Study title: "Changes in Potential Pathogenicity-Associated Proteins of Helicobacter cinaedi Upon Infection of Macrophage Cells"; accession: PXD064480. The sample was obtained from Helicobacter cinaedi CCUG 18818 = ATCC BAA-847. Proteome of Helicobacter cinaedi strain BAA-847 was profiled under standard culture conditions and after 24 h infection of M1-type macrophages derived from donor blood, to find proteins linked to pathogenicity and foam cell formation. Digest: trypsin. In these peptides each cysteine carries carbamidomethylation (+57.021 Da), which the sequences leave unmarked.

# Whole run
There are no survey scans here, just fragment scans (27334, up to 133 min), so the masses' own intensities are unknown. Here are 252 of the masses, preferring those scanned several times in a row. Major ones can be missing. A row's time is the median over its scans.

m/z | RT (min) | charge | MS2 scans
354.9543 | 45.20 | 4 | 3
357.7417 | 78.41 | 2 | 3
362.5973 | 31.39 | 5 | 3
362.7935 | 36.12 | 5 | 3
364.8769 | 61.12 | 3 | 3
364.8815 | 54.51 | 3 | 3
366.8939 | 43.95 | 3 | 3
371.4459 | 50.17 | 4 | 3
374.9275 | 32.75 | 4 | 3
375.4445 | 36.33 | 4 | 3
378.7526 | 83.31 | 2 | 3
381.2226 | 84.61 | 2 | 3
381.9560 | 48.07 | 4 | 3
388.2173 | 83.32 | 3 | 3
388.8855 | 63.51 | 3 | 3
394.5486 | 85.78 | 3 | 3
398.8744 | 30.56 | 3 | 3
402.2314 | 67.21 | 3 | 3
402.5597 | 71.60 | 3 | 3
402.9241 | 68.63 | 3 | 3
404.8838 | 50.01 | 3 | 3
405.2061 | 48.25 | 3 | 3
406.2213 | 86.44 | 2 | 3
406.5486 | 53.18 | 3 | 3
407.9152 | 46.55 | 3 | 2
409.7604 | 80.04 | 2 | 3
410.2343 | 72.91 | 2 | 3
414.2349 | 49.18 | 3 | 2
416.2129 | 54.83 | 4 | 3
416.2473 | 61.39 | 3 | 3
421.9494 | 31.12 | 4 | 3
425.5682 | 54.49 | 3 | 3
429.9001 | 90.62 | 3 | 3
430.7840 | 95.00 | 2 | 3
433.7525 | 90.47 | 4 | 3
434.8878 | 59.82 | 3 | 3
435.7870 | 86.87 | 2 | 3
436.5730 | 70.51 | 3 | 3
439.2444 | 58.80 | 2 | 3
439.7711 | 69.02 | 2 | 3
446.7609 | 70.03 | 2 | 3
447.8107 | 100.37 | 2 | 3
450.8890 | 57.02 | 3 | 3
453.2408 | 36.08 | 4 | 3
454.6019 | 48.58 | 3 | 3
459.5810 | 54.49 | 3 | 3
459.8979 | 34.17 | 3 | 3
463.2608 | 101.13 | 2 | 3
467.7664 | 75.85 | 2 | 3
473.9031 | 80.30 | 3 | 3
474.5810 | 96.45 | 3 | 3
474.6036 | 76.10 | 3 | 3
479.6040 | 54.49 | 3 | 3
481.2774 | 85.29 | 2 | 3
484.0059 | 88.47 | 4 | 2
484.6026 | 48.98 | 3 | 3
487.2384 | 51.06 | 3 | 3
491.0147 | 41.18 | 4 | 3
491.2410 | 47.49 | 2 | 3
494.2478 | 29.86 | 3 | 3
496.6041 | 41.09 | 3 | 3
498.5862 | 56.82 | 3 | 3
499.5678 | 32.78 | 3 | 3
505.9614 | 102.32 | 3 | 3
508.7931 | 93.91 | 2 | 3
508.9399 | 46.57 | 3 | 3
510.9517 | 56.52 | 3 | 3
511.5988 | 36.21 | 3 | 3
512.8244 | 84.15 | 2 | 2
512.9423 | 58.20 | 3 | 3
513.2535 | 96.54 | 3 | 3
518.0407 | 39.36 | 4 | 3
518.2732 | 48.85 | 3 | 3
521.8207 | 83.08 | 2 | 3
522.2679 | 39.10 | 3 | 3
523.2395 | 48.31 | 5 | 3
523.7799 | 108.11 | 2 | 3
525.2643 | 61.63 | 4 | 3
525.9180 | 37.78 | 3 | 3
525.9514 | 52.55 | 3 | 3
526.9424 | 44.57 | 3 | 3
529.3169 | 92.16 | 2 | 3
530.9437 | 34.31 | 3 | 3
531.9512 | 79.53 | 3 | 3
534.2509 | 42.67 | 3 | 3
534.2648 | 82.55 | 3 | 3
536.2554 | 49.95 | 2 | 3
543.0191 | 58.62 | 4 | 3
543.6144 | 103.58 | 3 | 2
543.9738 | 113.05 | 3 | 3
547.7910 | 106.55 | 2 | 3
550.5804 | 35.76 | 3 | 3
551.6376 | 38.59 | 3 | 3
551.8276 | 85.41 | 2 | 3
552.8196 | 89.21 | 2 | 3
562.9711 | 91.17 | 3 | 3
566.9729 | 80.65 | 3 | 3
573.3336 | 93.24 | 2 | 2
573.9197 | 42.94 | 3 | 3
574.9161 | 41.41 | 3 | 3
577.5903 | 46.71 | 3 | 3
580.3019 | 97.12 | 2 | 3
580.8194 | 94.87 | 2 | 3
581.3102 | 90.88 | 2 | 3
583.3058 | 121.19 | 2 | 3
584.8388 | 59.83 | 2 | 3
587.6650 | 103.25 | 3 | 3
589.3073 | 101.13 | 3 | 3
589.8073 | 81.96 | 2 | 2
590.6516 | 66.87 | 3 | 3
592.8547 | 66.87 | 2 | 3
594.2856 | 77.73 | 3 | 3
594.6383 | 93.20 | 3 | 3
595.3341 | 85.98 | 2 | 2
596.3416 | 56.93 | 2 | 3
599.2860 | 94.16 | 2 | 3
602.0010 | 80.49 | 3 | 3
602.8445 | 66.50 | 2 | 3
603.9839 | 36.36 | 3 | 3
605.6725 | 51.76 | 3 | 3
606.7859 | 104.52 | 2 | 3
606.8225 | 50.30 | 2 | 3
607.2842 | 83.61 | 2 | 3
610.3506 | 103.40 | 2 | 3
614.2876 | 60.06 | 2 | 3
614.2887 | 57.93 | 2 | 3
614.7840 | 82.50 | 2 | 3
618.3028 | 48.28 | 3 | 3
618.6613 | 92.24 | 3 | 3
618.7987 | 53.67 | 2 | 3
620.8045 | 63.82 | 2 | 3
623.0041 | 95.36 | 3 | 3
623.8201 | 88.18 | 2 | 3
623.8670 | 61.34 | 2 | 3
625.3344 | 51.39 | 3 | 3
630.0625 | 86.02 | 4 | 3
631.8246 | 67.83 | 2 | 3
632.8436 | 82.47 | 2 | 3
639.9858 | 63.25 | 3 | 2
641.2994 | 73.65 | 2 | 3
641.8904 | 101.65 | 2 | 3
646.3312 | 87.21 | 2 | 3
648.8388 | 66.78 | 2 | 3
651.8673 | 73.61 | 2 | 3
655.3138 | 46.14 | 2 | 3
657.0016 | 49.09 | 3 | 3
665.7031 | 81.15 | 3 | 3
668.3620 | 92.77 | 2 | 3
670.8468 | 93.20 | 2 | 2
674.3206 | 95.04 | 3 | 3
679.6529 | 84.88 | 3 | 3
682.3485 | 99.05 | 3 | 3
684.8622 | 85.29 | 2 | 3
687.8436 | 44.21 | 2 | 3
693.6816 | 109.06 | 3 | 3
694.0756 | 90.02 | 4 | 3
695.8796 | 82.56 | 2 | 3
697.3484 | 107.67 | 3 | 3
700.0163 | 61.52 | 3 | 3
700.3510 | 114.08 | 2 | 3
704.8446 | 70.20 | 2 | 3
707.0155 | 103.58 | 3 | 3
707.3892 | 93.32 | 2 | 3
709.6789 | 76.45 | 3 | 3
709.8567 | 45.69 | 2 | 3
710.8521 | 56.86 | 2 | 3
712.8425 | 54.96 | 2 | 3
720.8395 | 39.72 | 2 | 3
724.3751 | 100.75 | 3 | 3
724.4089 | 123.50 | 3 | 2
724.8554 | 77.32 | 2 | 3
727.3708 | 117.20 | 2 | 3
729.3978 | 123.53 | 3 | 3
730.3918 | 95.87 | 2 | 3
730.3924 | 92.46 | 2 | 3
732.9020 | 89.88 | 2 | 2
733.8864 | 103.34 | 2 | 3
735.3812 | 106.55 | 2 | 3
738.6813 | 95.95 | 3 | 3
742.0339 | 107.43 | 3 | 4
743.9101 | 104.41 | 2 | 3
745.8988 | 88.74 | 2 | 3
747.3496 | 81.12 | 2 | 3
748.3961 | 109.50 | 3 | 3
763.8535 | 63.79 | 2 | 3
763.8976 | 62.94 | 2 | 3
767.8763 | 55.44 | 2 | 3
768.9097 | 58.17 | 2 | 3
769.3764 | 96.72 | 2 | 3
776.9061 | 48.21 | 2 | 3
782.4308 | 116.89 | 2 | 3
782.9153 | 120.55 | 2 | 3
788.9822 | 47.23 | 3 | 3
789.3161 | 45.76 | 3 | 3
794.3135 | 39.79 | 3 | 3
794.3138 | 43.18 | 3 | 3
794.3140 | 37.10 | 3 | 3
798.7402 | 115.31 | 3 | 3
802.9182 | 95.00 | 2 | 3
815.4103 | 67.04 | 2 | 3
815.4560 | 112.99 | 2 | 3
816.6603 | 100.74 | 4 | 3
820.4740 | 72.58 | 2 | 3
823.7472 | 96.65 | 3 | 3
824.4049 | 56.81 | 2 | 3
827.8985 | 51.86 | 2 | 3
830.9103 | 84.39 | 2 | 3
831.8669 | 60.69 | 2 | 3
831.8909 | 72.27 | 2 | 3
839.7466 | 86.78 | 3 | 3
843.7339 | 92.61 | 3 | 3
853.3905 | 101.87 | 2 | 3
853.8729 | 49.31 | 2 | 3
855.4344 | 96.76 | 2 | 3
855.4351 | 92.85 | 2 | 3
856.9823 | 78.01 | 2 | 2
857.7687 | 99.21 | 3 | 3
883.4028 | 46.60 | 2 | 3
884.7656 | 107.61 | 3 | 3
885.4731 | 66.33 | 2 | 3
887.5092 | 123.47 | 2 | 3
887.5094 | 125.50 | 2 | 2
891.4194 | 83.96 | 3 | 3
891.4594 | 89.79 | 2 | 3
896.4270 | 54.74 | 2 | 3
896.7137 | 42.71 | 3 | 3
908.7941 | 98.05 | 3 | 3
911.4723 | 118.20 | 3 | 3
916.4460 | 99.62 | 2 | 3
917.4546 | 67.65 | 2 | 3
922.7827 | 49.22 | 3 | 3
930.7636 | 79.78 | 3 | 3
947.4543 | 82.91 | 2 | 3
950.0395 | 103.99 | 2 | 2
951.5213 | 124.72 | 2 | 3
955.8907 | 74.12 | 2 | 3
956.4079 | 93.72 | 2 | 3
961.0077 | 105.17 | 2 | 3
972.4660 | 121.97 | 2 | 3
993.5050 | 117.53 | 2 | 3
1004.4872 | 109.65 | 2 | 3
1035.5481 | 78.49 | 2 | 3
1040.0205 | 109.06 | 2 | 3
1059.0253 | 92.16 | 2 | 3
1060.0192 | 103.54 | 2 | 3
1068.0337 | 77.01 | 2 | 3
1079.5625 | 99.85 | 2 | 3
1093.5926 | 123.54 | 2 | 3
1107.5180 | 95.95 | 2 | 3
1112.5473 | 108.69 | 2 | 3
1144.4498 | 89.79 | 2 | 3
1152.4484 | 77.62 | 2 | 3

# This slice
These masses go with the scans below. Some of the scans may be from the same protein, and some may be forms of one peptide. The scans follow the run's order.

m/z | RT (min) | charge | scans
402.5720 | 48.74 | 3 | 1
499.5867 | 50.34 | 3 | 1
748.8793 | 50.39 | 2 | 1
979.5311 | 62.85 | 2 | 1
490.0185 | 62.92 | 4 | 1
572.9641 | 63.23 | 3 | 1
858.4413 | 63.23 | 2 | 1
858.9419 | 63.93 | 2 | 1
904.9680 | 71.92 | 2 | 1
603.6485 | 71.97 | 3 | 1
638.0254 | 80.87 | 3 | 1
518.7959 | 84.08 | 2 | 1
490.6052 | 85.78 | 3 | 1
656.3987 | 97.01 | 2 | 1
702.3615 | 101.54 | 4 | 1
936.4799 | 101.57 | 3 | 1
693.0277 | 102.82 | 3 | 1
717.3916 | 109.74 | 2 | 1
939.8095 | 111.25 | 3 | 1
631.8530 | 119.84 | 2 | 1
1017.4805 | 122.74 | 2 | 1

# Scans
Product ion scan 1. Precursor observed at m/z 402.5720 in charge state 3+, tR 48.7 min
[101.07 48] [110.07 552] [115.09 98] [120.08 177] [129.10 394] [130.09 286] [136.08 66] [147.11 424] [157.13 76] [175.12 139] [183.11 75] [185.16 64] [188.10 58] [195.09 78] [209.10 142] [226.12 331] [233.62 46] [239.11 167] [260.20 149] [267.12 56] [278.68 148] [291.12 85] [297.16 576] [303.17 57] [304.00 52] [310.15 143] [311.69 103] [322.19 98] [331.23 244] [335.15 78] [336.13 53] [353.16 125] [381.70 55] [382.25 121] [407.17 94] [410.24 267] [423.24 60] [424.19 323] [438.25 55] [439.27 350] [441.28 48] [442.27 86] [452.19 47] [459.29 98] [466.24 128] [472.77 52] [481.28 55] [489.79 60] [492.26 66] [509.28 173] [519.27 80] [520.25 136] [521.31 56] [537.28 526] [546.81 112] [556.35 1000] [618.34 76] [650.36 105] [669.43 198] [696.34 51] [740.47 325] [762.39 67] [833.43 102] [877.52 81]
Peak annotations: 101.07 imm Q; 110.07 imm H; 129.10 y1-H2O; 130.09 y1-NH3; 147.11 y1; 209.10 int(HA); 226.12 int(PQ); 233.62 b4^2; 239.11 int(TH); 260.20 y2; 278.68 y5^2; 297.16 int(PQA); 310.15 int(THA); 322.19 int(HAI); 331.23 y3; 335.15 int(NTH-H2O); 353.16 int(NTH); 410.24 int(AIPQ); 423.24 int(THAI); 424.19 int(NTHA); 438.25 a4; 439.27 y8^2; 441.28 y4-H2O; 442.27 y4-NH3; 459.29 y4; 466.24 b4; 481.28 y9-NH3^2; 489.79 y9^2; 509.28 a5; 519.27 b5-H2O; 520.25 b5-NH3; 537.28 b5; 546.81 y10^2; 556.35 y5; 650.36 b6; 669.43 y6; 740.47 y7; 877.52 y8
Proposed peptide: INTHAIPQAIK [almost certain, 99%]
Protein: dihydropteroate synthase (folP, A0AAI8QGA1)

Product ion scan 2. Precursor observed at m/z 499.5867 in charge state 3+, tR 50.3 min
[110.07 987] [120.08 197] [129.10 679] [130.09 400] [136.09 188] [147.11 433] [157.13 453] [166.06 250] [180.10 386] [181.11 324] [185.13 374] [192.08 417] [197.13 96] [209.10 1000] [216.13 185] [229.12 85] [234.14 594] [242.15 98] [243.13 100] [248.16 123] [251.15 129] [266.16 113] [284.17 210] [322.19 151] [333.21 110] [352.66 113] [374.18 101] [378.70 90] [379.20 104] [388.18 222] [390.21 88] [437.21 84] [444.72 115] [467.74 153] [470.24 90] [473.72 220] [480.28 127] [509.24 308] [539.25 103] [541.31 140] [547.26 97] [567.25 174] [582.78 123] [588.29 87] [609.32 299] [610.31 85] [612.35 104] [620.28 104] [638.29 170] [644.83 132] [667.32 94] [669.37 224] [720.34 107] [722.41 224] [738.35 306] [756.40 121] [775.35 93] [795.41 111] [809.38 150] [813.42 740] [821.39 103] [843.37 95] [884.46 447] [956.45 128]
Peak annotations: 110.07 imm H; 120.08 imm F; 129.10 y1-H2O; 130.09 y1-NH3; 147.11 y1; 181.11 a2; 209.10 b2; 216.13 y2-H2O; 229.12 int(LD); 234.14 y2; 243.13 int(LE); 251.15 int(HL); 322.19 b3; 333.21 y3; 388.18 b7^2; 437.21 b4; 444.72 b8^2; 480.28 y4; 509.24 b9^2; 582.78 b10^2; 588.29 y10^2; 609.32 y5; 620.28 b6-H2O; 638.29 b6; 644.83 y11^2; 722.41 y6; 775.35 b7
Proposed peptide: AHLDSNHLEFVSK [almost certain, 99%]
Protein: dihydropteroate synthase (folP, A0AAI8QGA1)

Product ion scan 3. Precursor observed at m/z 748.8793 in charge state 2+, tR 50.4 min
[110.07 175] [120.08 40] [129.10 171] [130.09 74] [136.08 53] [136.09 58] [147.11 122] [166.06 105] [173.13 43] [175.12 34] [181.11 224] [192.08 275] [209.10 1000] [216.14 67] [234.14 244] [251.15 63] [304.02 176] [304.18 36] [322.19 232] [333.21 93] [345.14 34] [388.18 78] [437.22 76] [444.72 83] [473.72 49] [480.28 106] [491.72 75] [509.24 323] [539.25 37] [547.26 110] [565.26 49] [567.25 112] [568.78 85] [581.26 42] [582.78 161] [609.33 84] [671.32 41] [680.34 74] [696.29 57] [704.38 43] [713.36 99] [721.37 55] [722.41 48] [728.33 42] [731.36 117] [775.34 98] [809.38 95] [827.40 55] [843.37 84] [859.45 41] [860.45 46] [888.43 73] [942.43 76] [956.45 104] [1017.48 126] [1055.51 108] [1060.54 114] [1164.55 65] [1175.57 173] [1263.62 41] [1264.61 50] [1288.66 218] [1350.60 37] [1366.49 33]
Same neutral mass as scan 2, at another charge and at about the same time. Shared peaks include that scan's b9^2, b10^2, y1, y2, y3, y4, y5 and y6.
Peak annotations: 110.07 imm H; 120.08 imm F; 129.10 y1-H2O; 130.09 y1-NH3; 147.11 y1; 181.11 a2; 209.10 b2; 216.14 y2-H2O; 234.14 y2; 251.15 int(HL); 304.18 b3-H2O; 322.19 b3; 333.21 y3; 388.18 b7^2; 437.22 b4; 444.72 b8^2; 480.28 y4; 509.24 b9^2; 582.78 b10^2; 609.33 y5; 713.36 y12^2; 722.41 y6; 775.34 b7; 888.43 b8; 1017.48 b9; 1060.54 y9; 1164.55 b10; 1175.57 y10; 1263.62 b11; 1288.66 y11
Proposed peptide: AHLDSNHLEFVSK [almost certain, 99%]
Protein: dihydropteroate synthase (folP, A0AAI8QGA1)

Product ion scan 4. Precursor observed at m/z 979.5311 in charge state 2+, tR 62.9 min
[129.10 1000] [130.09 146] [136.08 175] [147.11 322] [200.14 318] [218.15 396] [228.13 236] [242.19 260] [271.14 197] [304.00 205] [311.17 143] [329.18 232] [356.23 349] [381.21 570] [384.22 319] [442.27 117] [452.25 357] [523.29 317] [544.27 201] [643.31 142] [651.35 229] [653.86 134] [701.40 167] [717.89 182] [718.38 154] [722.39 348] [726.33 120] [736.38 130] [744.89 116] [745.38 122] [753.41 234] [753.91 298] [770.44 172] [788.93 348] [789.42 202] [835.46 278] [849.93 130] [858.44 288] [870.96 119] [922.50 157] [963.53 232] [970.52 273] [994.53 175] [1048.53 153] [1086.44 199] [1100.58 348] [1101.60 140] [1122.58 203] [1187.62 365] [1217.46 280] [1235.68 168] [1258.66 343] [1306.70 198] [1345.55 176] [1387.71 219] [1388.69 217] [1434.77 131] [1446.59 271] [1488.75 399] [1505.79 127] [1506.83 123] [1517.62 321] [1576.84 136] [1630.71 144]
Peak annotations: 129.10 y1-H2O; 130.09 y1-NH3; 136.08 imm Y; 147.11 y1; 200.14 y2-H2O; 218.15 y2; 228.13 int(NL); 242.19 b2; 271.14 int(AQA); 311.17 int(NLT-H2O); 329.18 int(NLT); 356.23 b3; 381.21 y3; 384.22 int(LAQA); 452.25 y4; 523.29 y5; 651.35 y6; 653.86 b12^2; 717.89 b13^2; 722.39 y7; 744.89 y14^2; 745.38 y14^2 isotope; 753.41 b14^2; 753.91 b14^2 isotope; 770.44 b7; 788.93 b15^2; 835.46 y8; 849.93 y16-NH3^2; 858.44 y16^2; 922.50 y17^2; 963.53 y9; 970.52 precursor-NH3^2; 994.53 b9; 1100.58 y10; 1122.58 b10; 1187.62 y11; 1235.68 b11; 1258.66 y12; 1306.70 b12; 1387.71 y13; 1434.77 b13; 1488.75 y14; 1505.79 b14; 1576.84 b15
Proposed peptide: IKNLTEASHQLAQAAYAK at M+1 [almost certain, 99%]
Protein: Chaperone protein DnaK (dnaK, A0AAI8MM49)

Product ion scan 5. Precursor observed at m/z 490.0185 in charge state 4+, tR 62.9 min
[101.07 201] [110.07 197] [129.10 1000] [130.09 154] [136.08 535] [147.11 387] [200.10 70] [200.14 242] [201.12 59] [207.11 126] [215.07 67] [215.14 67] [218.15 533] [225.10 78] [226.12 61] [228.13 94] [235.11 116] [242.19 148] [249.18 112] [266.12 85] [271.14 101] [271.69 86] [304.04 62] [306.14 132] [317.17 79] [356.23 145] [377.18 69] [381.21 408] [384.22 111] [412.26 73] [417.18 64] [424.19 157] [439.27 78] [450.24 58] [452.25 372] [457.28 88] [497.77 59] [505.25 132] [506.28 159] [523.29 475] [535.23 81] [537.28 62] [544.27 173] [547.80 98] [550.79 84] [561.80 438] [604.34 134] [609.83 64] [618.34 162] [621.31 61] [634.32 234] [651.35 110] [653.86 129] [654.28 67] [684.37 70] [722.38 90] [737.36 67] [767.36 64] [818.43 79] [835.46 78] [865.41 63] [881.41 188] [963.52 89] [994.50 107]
Peak annotations: 101.07 imm Q; 110.07 imm H; 129.10 y1-H2O; 130.09 y1-NH3; 136.08 imm Y; 147.11 y1; 200.10 int(AQ); 200.14 y2-H2O; 201.12 y2-NH3; 207.11 int(AY-CO); 215.14 int(LT); 218.15 y2; 225.10 int(SH); 228.13 int(NL); 235.11 int(AY); 242.19 b2; 266.12 int(HQ); 271.14 int(AQA); 306.14 int(AAY); 356.23 b3; 377.18 int(AAYA); 381.21 y3; 384.22 int(LAQA); 424.19 int(ASHQ); 450.24 int(HQLA); 452.25 y4; 457.28 int(KNLT); 497.77 b9^2; 523.29 y5; 550.79 y10^2; 561.80 b10^2; 609.83 b11-NH3^2; 618.34 b11^2; 621.31 y12-NH3^2; 634.32 y6-NH3; 651.35 y6; 653.86 b12^2; 722.38 y7; 835.46 y8; 963.52 y9
Proposed peptide: IKNLTEASHQLAQAAYAK [almost certain, 98%]
Protein: Chaperone protein DnaK (dnaK, A0AAI8MM49)

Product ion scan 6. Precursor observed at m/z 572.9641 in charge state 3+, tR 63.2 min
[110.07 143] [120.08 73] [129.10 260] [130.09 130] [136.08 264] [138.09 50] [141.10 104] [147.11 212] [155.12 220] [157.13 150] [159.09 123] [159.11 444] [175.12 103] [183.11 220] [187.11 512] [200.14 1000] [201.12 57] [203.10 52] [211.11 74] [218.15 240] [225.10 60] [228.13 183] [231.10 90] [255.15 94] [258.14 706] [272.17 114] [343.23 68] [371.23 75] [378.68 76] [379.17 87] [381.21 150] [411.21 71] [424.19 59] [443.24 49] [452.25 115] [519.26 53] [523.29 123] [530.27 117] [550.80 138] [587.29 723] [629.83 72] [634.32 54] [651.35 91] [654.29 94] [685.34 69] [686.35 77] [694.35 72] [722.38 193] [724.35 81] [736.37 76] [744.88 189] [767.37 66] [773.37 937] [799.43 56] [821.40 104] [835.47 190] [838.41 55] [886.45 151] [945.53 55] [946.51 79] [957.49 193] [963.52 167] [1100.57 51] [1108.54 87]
Peak annotations: 110.07 imm H; 129.10 y1-H2O; 130.09 y1-NH3; 136.08 imm Y; 147.11 y1; 200.14 a2; 201.12 y2-NH3; 211.11 b2-NH3; 218.15 y2; 228.13 b2; 381.21 y3; 452.25 y4; 523.29 y5; 550.80 y10^2; 629.83 y12^2; 634.32 y6-NH3; 651.35 y6; 685.34 y13-H2O^2; 694.35 y13^2; 722.38 y7; 744.88 y14^2; 835.47 y8; 963.52 y9
Proposed peptide: NLTEASHQLAQAAYAK at M+1 [almost certain, 99%]
Protein: Chaperone protein DnaK (dnaK, A0AAI8MM49)

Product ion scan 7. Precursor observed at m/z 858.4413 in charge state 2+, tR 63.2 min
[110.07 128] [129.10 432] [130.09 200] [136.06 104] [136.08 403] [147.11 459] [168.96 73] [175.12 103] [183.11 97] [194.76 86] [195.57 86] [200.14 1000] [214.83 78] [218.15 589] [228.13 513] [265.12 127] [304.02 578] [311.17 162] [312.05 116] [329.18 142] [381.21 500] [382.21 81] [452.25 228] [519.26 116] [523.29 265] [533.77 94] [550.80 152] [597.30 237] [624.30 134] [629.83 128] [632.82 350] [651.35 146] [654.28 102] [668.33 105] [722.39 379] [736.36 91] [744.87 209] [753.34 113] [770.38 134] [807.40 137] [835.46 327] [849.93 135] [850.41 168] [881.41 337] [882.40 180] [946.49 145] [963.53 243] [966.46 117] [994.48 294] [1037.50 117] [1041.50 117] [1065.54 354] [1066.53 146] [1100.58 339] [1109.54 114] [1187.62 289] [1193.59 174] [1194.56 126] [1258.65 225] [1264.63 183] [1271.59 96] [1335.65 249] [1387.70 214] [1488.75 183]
Against scan 5, the neutral mass is about 241.18 Da lighter. Shared peaks include that scan's y3, y4, y5, y6, y7, y8, y9 and y10^2.
Peak annotations: 110.07 imm H; 129.10 y1-H2O; 130.09 y1-NH3; 136.08 imm Y; 147.11 y1; 200.14 a2; 218.15 y2; 228.13 b2; 311.17 b3-H2O; 329.18 b3; 381.21 y3; 452.25 y4; 523.29 y5; 550.80 y10^2; 597.30 b11^2; 624.30 b12-NH3^2; 629.83 y12^2; 632.82 b12^2; 651.35 y6; 668.33 b13^2; 722.39 y7; 736.36 y14-NH3^2; 744.87 y14^2; 753.34 b7; 835.46 y8; 849.93 precursor-NH3^2; 881.41 b8; 946.49 y9-NH3; 963.53 y9; 994.48 b9; 1065.54 b10; 1100.58 y10; 1187.62 y11; 1193.59 b11; 1258.65 y12; 1264.63 b12; 1335.65 b13; 1387.70 y13; 1488.75 y14
Proposed peptide: NLTEASHQLAQAAYAK [almost certain, 99%]
Protein: Chaperone protein DnaK (dnaK, A0AAI8MM49)

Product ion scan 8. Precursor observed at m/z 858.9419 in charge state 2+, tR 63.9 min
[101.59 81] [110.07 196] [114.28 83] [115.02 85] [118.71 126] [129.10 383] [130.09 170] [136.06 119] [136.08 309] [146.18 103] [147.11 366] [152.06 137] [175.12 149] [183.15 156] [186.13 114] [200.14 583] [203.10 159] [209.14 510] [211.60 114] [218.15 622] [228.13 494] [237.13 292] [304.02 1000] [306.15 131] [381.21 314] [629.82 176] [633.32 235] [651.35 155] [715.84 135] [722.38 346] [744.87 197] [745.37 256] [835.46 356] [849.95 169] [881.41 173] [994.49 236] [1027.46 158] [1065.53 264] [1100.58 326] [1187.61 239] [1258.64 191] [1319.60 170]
Peak annotations: 110.07 imm H; 129.10 y1-H2O; 130.09 y1-NH3; 136.08 imm Y; 147.11 y1; 200.14 a2; 218.15 y2; 228.13 b2; 306.15 int(AAY); 381.21 y3; 629.82 y12^2; 651.35 y6; 722.38 y7; 744.87 y14^2; 745.37 y14^2 isotope; 835.46 y8; 881.41 b8; 994.49 b9; 1065.53 b10; 1100.58 y10; 1187.61 y11; 1258.64 y12
Proposed peptide: NLTEASHQLAQAAYAK at M+1 [almost certain, 99%]
Protein: Chaperone protein DnaK (dnaK, A0AAI8MM49)

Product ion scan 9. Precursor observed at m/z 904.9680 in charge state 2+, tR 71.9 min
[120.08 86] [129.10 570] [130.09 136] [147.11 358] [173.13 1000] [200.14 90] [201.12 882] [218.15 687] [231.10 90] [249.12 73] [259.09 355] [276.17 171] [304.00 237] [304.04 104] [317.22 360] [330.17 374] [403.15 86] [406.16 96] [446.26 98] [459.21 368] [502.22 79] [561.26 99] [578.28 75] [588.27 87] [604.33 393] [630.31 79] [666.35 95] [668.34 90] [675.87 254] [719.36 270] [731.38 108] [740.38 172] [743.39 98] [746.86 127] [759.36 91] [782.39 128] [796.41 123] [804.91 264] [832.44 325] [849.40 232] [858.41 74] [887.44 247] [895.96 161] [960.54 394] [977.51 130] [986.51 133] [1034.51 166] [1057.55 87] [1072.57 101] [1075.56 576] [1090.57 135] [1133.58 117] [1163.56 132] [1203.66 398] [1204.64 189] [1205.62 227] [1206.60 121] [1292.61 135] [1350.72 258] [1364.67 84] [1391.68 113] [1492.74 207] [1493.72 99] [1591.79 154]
Peak annotations: 120.08 imm F; 129.10 y1-H2O; 130.09 y1-NH3; 147.11 y1; 173.13 a2; 200.14 y2-H2O; 201.12 b2; 218.15 y2; 231.10 int(EE-CO); 259.09 int(EE); 276.17 int(FK); 317.22 y3; 330.17 b3; 403.15 int(DSAE); 446.26 y4; 459.21 b4; 588.27 b5-H2O; 604.33 y6; 675.87 y12^2; 719.36 y7; 731.38 y13-H2O^2; 740.38 y13^2; 746.86 b13^2; 796.41 b14^2; 804.91 y14^2; 832.44 y8; 849.40 b7; 895.96 precursor-H2O^2; 960.54 y9; 977.51 b8; 1057.55 y10-H2O; 1072.57 b9-H2O; 1075.56 y10; 1090.57 b9; 1203.66 y11; 1205.62 b10; 1350.72 y12; 1591.79 b14
Proposed peptide: SLEEFKDKLDSAEVAK [almost certain, 99%]
Protein: Chaperone protein DnaK (dnaK, A0AAI8MM49)

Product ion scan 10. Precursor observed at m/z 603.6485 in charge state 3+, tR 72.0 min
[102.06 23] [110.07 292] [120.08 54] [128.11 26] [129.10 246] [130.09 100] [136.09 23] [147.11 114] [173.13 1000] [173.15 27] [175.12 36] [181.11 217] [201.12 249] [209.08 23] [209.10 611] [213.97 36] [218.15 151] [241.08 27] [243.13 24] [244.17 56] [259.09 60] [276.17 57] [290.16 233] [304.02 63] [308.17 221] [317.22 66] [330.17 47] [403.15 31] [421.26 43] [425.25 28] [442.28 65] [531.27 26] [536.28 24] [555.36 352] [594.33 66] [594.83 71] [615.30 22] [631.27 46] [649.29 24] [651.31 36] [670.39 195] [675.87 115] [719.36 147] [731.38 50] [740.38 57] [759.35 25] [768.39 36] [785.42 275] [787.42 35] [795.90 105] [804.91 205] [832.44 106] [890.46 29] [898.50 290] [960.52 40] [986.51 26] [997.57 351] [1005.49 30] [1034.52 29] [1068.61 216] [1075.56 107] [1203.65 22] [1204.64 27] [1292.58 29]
Same neutral mass as scan 9, in a different charge state and at about the same time. The peaks in common include that scan's y7, y8, y9, y10, y11, y12^2, y13^2 and y14^2.
Peak annotations: 102.06 imm E; 120.08 imm F; 129.10 y1-H2O; 130.09 y1-NH3; 147.11 y1; 173.13 a2; 201.12 b2; 218.15 y2; 317.22 y3; 330.17 b3; 403.15 int(DSAE); 675.87 y12^2; 719.36 y7; 731.38 y13-H2O^2; 740.38 y13^2; 795.90 y14-H2O^2; 804.91 y14^2; 832.44 y8; 960.52 y9; 1075.56 y10; 1203.65 y11
Proposed peptide: SLEEFKDKLDSAEVAK [almost certain, 99%]
Protein: Chaperone protein DnaK (dnaK, A0AAI8MM49)

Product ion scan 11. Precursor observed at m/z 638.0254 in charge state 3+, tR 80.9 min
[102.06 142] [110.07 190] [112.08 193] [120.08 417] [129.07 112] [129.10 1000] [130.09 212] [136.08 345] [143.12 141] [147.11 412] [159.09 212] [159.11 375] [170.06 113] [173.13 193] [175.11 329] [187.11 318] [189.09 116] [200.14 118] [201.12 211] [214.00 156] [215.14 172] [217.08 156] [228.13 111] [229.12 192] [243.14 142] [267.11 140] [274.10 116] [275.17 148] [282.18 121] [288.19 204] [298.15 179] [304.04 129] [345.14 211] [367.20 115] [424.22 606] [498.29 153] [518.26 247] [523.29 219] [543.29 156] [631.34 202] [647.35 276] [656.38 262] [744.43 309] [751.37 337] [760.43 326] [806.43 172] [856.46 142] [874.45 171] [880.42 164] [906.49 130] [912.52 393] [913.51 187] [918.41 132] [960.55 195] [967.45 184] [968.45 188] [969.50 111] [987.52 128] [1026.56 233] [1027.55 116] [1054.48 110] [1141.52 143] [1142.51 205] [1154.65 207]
Peak annotations: none
Proposed peptide: unassigned
Part of the spectrum fits: WKVEIISSSENNVGGYK, 3+, precursor 637.33. Ions: 147.11 y1; 367.20 y3; 424.22 y4; 523.29 y5; 543.29 b4; 656.38 b5; 751.37 y7; 880.42 y8; 967.45 y9; 1054.48 y10; 1141.52 y11

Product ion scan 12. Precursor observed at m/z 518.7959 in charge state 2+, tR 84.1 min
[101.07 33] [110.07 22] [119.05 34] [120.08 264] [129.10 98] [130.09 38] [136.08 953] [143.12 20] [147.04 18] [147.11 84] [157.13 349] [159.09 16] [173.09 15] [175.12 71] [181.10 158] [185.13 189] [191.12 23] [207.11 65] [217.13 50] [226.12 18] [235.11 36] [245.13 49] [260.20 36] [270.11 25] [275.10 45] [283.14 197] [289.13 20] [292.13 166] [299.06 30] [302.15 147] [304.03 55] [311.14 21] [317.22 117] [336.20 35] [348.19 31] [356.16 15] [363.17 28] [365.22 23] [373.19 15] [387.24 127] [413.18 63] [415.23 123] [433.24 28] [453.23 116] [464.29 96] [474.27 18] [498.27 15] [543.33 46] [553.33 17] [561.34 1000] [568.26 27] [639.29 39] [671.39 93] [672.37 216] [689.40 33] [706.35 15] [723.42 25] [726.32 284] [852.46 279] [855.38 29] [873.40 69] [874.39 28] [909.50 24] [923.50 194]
Peak annotations: 101.07 imm Q; 120.08 imm F; 129.10 y1-H2O; 130.09 y1-NH3; 136.08 imm Y; 147.11 y1; 157.13 a2; 185.13 b2; 207.11 int(AY-CO); 217.13 int(PF-CO); 226.12 int(QP); 235.11 int(AY); 245.13 int(PF); 260.20 y2; 292.13 int(YQ); 302.15 int(PFG); 317.22 y3; 348.19 b3; 363.17 int(AYQ); 373.19 int(QPF); 415.23 int(PFGL); 464.29 y4; 561.34 y5; 672.37 y6-NH3; 689.40 y6; 852.46 y7; 923.50 y8
Proposed peptide: LAYQPFGLK [almost certain, 99%]
Protein: dihydropteroate synthase (folP, A0AAI8QGA1)
Apparently also in the isolation window: YFSADFMR, 2+, precursor 518.73. Ions: 175.12 y1; 311.14 b2; 453.23 y3; 568.26 y4; 639.29 y5; 726.32 y6; 873.40 y7

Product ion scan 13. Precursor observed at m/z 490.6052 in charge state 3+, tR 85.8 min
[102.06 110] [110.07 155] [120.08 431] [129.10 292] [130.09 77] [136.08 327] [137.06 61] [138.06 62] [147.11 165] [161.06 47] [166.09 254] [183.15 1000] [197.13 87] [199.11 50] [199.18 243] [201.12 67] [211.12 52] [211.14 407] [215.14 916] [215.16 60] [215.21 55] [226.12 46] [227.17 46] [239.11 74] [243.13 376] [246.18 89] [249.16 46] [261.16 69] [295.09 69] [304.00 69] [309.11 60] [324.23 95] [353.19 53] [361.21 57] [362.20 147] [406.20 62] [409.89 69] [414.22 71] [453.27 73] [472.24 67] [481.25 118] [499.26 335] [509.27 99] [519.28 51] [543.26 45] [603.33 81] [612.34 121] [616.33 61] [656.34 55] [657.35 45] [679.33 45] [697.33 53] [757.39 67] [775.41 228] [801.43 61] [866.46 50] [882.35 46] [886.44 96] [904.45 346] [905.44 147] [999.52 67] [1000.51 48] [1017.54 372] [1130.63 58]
Peak annotations: 102.06 imm E; 110.07 imm H; 129.10 y1-H2O; 130.09 y1-NH3; 136.08 imm Y; 147.11 y1; 183.15 int(PI-CO); 199.18 int(II-CO); 211.14 int(PI); 215.14 a2; 227.17 int(II); 239.11 int(HT); 243.13 b2; 261.16 y2; 324.23 int(PII); 362.20 y3; 406.20 int(IEY); 409.89 y10^3; 453.27 b4; 481.25 y4-H2O; 499.26 y4; 509.27 y8^2; 519.28 int(IIEY); 543.26 int(EYIH); 612.34 y5; 616.33 int(PIIEY); 757.39 y6-H2O; 775.41 y6; 886.44 y7-H2O; 904.45 y7; 999.52 y8-H2O; 1000.51 y8-NH3; 1017.54 y8
Proposed peptide: LEPIIEYIHTNK [almost certain, 99%]
Protein: dihydropteroate synthase (folP, A0AAI8QGA1)

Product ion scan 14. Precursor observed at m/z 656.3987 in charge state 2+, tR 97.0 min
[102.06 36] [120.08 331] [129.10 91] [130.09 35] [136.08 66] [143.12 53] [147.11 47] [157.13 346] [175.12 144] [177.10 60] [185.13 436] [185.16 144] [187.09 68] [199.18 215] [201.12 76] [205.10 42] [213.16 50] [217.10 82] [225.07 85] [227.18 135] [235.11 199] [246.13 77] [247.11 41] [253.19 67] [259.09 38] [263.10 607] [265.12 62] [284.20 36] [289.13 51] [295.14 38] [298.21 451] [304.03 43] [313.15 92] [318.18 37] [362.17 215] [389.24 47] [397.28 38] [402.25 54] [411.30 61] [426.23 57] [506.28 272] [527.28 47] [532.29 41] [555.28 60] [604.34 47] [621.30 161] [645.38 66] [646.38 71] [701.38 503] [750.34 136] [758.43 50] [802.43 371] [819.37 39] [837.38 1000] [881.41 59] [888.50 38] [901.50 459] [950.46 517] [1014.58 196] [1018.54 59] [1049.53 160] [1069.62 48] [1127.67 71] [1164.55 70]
Peak annotations: 102.06 imm E; 129.10 y1-H2O; 130.09 y1-NH3; 147.11 y1; 157.13 a2; 185.13 b2; 295.14 int(PSQ-H2O); 298.21 b3; 313.15 int(PSQ); 389.24 y3; 411.30 b4; 426.23 int(PSQL); 555.28 int(PSQLE); 701.38 y6; 802.43 y7; 901.50 y8; 1014.58 y9; 1127.67 y10
Proposed peptide: AILIVTPSQLEK [almost certain, 99%]
Protein: dihydropteroate synthase (folP, A0AAI8QGA1)
Apparently also in the isolation window: FDVISEDSIMR, 2+, precursor 656.32. Ions: 175.12 y1; 263.10 b2; 362.17 b3; 506.28 y4; 621.30 y5; 750.34 y6; 837.38 y7; 950.46 y8; 1049.53 y9

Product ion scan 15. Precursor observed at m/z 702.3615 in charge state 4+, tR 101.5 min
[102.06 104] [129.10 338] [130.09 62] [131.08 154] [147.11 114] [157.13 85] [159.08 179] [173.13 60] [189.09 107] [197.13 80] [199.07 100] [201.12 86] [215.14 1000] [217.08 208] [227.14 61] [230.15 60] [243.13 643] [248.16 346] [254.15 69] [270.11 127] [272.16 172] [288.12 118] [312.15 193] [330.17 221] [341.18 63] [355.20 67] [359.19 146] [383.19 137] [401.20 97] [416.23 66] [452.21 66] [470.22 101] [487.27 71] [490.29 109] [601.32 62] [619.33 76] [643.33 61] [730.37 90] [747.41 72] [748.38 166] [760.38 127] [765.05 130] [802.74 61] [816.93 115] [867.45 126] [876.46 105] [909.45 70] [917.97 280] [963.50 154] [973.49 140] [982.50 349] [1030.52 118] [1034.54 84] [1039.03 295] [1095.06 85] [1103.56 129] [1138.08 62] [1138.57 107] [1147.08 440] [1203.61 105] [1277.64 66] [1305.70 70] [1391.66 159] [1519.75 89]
Peak annotations: 102.06 imm E; 129.10 y1-H2O; 130.09 y1-NH3; 131.08 int(SA-CO); 147.11 y1; 159.08 int(SA); 173.13 int(LS-CO); 189.09 int(ES-CO); 199.07 int(ES-H2O); 201.12 int(LS); 215.14 a2; 217.08 int(ES); 230.15 y2-H2O; 243.13 b2; 248.16 y2; 254.15 int(SAL-H2O); 270.11 int(ESA-H2O); 272.16 int(SAL); 288.12 int(ESA); 312.15 b3-H2O; 330.17 b3; 359.19 y3-H2O; 383.19 b4-H2O; 401.20 b4; 490.29 y4; 601.32 b6; 619.33 y5; 730.37 b7; 748.38 y6; 760.38 y13^2; 765.05 y20^3; 802.74 y21^3; 816.93 y14^2; 867.45 y15^2; 876.46 y7; 909.45 y16-NH3^2; 917.97 y16^2; 963.50 y8; 973.49 y17-H2O^2; 982.50 y17^2; 1030.52 y18-NH3^2; 1034.54 y9; 1039.03 y18^2; 1095.06 y19-NH3^2; 1103.56 y19^2; 1138.08 y20-H2O^2; 1138.57 y20-NH3^2; 1147.08 y20^2; 1203.61 y21^2; 1277.64 y11; 1391.66 y12; 1519.75 y13
Proposed peptide: IESALSELETTLKNENASKEELETK [almost certain, 99%]
Protein: Chaperone protein DnaK (dnaK, A0AAI8MM49)

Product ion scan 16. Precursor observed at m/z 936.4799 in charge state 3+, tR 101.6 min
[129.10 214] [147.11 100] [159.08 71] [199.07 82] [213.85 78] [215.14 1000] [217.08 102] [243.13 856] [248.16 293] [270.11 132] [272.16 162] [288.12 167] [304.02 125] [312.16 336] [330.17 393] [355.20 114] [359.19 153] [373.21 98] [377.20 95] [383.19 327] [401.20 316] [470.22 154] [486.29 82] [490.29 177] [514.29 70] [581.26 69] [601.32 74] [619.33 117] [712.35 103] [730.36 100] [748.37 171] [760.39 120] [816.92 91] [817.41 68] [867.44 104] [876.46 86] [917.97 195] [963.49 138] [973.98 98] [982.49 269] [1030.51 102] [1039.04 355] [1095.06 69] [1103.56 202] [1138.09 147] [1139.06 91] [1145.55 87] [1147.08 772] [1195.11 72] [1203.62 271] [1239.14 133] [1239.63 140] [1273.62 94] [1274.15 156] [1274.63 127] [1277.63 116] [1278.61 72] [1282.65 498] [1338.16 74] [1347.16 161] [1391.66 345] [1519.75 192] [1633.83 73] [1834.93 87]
Peak annotations: 129.10 y1-H2O; 147.11 y1; 159.08 int(SA); 199.07 int(ES-H2O); 215.14 a2; 217.08 int(ES); 243.13 b2; 248.16 y2; 270.11 int(ESA-H2O); 272.16 int(SAL); 288.12 int(ESA); 312.16 b3-H2O; 330.17 b3; 359.19 y3-H2O; 373.21 a4; 377.20 y3; 383.19 b4-H2O; 401.20 b4; 486.29 a5; 490.29 y4; 514.29 b5; 601.32 b6; 619.33 y5; 712.35 b7-H2O; 730.36 b7; 748.37 y6; 760.39 y13^2; 816.92 y14^2; 867.44 y15^2; 876.46 y7; 917.97 y16^2; 963.49 y8; 973.98 y17-NH3^2; 982.49 y17^2; 1030.51 y18-NH3^2; 1039.04 y18^2; 1095.06 y19-NH3^2; 1103.56 y19^2; 1147.08 y20^2; 1195.11 y21-NH3^2; 1203.62 y21^2; 1239.14 y22^2; 1274.15 y23-NH3^2; 1277.63 y11; 1282.65 y23^2; 1338.16 y24-H2O^2; 1347.16 y24^2; 1391.66 y12; 1519.75 y13; 1834.93 y16
Proposed peptide: IESALSELETTLKNENASKEELETK at M+1 [almost certain, 99%]
Protein: Chaperone protein DnaK (dnaK, A0AAI8MM49)

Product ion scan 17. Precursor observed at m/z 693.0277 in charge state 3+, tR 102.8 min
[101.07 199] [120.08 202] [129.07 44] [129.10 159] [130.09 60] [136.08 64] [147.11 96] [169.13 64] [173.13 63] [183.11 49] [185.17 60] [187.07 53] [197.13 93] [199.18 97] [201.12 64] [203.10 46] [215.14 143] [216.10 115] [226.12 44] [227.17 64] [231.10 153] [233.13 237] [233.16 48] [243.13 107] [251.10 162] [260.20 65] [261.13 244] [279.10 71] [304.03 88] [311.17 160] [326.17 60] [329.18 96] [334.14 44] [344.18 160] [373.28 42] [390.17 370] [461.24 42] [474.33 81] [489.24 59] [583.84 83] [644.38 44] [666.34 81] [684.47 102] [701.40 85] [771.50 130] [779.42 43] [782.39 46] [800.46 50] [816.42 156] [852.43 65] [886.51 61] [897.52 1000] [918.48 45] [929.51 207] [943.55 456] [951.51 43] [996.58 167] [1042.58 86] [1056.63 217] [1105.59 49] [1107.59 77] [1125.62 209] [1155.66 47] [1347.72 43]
Relative to scan 15, this peptide measures about 729.36 Da lighter. Shared peaks include that scan's b2 and y1. Shifted by that mass, divided by the ion's charge: that scan's y20^2 to 782.39 (y14^2 here).
Peak annotations: 129.10 y1-H2O; 130.09 y1-NH3; 147.11 y1; 215.14 a2; 243.13 b2; 782.39 y14^2; 1105.59 y10; 1347.72 y12
Proposed peptide: IESALSELETTLKNENASK [highly likely, 90%]
Protein: Chaperone protein DnaK (dnaK, A0AAI8MM49)
Apparently also in the isolation window: TELIIGDENLIR, 2+, precursor 693.39. Ions: 231.10 b2; 344.18 b3; 644.38 y5; 816.42 y7; 929.51 y8

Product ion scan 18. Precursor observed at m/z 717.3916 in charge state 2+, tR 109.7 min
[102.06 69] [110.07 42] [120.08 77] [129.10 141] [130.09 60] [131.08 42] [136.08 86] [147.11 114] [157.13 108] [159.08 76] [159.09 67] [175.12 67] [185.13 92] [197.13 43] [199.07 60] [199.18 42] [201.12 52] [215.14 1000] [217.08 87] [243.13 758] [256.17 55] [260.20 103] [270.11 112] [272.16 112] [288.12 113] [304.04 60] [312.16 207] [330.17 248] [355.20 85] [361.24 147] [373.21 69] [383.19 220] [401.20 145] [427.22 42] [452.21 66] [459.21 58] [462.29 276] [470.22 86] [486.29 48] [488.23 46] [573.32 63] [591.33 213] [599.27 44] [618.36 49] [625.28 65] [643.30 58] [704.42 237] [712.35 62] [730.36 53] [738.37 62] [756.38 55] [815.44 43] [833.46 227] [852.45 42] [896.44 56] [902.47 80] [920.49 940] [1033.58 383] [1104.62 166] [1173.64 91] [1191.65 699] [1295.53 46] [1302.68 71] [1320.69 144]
Against scan 17, this peptide measures about 643.29 Da lighter. Recurring here: that scan's b2 and y1. Moved by the same mass: scan 17's y10 to 462.29 (y4 here), y12 to 704.42 (y6 here).
Peak annotations: 102.06 imm E; 129.10 y1-H2O; 130.09 y1-NH3; 131.08 int(SA-CO); 147.11 y1; 157.13 int(AL-CO); 159.08 int(SA); 185.13 int(AL); 199.07 int(ES-H2O); 201.12 int(LS); 215.14 a2; 217.08 int(ES); 243.13 b2; 260.20 y2; 270.11 int(ESA-H2O); 272.16 int(SAL); 288.12 int(ESA); 312.16 b3-H2O; 330.17 b3; 361.24 y3; 373.21 a4; 383.19 b4-H2O; 401.20 b4; 459.21 int(SELE); 462.29 y4; 573.32 y5-H2O; 591.33 y5; 704.42 y6; 712.35 b7-H2O; 730.36 b7; 815.44 y7-H2O; 833.46 y7; 920.49 y8; 1033.58 y9; 1104.62 y10; 1173.64 y11-H2O; 1191.65 y11; 1302.68 y12-H2O; 1320.69 y12
Proposed peptide: IESALSELETTLK [almost certain, 99%]
Protein: Chaperone protein DnaK (dnaK, A0AAI8MM49)

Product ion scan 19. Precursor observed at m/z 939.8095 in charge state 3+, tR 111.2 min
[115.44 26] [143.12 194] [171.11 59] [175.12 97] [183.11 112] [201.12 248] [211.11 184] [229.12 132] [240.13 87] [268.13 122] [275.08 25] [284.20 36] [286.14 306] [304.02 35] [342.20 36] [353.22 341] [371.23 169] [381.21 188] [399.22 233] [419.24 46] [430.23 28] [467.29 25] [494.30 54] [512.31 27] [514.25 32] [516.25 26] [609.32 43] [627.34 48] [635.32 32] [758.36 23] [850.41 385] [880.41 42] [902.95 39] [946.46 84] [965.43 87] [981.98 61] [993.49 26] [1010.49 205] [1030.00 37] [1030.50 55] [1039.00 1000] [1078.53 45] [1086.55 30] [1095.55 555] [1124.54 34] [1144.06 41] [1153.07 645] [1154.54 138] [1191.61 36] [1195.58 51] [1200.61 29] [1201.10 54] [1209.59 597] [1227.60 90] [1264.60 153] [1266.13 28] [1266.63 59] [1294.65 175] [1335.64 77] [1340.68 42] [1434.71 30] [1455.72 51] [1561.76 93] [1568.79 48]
Peak annotations: 143.12 int(GI-CO); 171.11 int(GI); 175.12 y1; 201.12 a2; 211.11 b2-H2O; 229.12 b2; 268.13 b3-H2O; 284.20 int(GII); 286.14 b3; 342.20 int(IID); 371.23 a4; 381.21 b4-H2O; 399.22 b4; 419.24 y3; 494.30 b5-H2O; 512.31 b5; 609.32 b6-H2O; 627.34 b6; 635.32 y5; 850.41 y7; 902.95 y16^2; 946.46 y17^2; 965.43 y8; 981.98 y18^2; 1010.49 y19^2; 1030.00 y20-H2O^2; 1030.50 y20-NH3^2; 1039.00 y20^2; 1078.53 y9; 1086.55 y21-H2O^2; 1095.55 y21^2; 1144.06 y22-H2O^2; 1153.07 y22^2; 1191.61 y10; 1209.59 y23^2; 1294.65 y25^2; 1561.76 y14
Proposed peptide: EVGIIDIGGASSRPGSELIDSQSEIMR at M+1 [almost certain, 99%]
Protein: dihydropteroate synthase (folP, A0AAI8QGA1)

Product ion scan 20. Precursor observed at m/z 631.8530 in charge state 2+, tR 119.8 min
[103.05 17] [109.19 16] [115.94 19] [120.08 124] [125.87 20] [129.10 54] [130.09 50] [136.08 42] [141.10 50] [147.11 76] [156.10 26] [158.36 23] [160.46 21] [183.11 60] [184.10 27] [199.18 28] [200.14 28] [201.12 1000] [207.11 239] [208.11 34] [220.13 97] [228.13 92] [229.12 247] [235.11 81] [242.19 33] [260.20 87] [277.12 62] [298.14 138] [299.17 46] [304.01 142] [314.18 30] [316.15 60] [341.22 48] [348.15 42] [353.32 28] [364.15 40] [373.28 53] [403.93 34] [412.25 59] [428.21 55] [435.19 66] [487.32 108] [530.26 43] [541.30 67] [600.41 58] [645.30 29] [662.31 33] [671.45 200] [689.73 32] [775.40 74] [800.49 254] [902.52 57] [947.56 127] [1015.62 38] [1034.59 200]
Peak annotations: 120.08 imm F; 129.10 y1-H2O; 130.09 y1-NH3; 147.11 y1; 200.14 int(LN-CO); 201.12 a2; 207.11 int(SF-CO); 228.13 int(LN); 229.12 b2; 235.11 int(SF); 242.19 y2-H2O; 260.20 y2; 277.12 int(FE); 298.14 b3-H2O; 299.17 int(ALN); 316.15 b3; 341.22 int(LNI); 348.15 int(FEA); 364.15 int(SFE); 373.28 y3; 428.21 int(EALN); 435.19 int(SFEA); 487.32 y4; 600.41 y5; 645.30 b6-H2O; 671.45 y6; 800.49 y7; 947.56 y8; 1034.59 y9
Proposed peptide: DLSFEALNILK [almost certain, 99%]
Protein: dihydropteroate synthase (folP, A0AAI8QGA1)

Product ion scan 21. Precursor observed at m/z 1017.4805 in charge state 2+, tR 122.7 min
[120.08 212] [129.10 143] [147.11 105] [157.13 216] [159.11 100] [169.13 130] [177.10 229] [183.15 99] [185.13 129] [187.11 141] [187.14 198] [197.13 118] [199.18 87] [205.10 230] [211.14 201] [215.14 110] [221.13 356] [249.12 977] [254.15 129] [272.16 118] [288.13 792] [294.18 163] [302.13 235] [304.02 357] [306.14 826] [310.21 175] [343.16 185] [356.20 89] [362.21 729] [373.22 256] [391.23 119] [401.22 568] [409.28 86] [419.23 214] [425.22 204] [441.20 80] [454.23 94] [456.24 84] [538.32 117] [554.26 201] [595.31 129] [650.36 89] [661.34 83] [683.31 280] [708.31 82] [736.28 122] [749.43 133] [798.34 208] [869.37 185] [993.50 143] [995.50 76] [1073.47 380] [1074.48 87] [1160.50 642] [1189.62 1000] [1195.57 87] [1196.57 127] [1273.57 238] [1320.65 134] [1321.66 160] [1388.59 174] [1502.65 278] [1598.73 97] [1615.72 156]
Peak annotations: 120.08 imm F; 129.10 y1-H2O; 147.11 y1; 177.10 a2; 187.14 int(TI-CO); 197.13 int(TI-H2O); 205.10 b2; 215.14 int(TI); 221.13 int(FT-CO); 249.12 int(FT); 288.13 b3-H2O; 294.18 y2; 306.14 b3; 343.16 int(IND); 362.21 int(FTI); 391.23 a4; 401.22 b4-H2O; 419.23 b4; 425.22 y3; 456.24 int(IIND); 554.26 y4; 683.31 y5; 798.34 y6; 869.37 y7; 1073.47 y9; 1160.50 y10; 1273.57 y11; 1388.59 y12; 1502.65 y13; 1598.73 y14-NH3; 1615.72 y14
Proposed peptide: GFTIINDISGFADEEMFK [almost certain, 99%]
Protein: dihydropteroate synthase (folP, A0AAI8QGA1)

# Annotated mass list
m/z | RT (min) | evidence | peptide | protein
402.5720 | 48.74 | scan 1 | INTHAIPQAIK | folP
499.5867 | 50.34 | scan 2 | AHLDSNHLEFVSK | folP
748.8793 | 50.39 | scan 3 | AHLDSNHLEFVSK | folP
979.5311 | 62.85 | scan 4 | IKNLTEASHQLAQAAYAK at M+1 | dnaK
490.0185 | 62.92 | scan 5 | IKNLTEASHQLAQAAYAK | dnaK
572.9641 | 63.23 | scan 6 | NLTEASHQLAQAAYAK at M+1 | dnaK
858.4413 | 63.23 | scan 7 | NLTEASHQLAQAAYAK | dnaK
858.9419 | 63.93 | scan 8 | NLTEASHQLAQAAYAK at M+1 | dnaK
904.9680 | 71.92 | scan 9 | SLEEFKDKLDSAEVAK | dnaK
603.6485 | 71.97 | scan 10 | SLEEFKDKLDSAEVAK | dnaK
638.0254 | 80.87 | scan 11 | not assigned | -
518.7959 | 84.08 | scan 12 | LAYQPFGLK | folP
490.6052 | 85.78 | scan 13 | LEPIIEYIHTNK | folP
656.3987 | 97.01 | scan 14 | AILIVTPSQLEK | folP
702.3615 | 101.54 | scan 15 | IESALSELETTLKNENASKEELETK | dnaK
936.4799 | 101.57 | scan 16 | IESALSELETTLKNENASKEELETK at M+1 | dnaK
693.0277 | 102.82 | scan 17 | IESALSELETTLKNENASK | dnaK
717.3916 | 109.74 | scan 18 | IESALSELETTLK | dnaK
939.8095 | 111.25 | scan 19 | EVGIIDIGGASSRPGSELIDSQSEIMR at M+1 | folP
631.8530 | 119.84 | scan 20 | DLSFEALNILK | folP
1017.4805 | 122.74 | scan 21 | GFTIINDISGFADEEMFK | folP

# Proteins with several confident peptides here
- Scans 1, 2, 3, 12, 13, 14, 19, 20 and 21: 8 peptides of dihydropteroate synthase (folP, A0AAI8QGA1). These scans cover residues 11-21, 46-56, 81-92, 97-105, 113-125, 166-204 and 228-245 of its 390 residues.
- Scans 4, 5, 6, 7, 8, 9, 10, 15, 16, 17 and 18: 6 peptides of Chaperone protein DnaK (dnaK, A0AAI8MM49). These scans cover residues 543-601 of its 625 residues.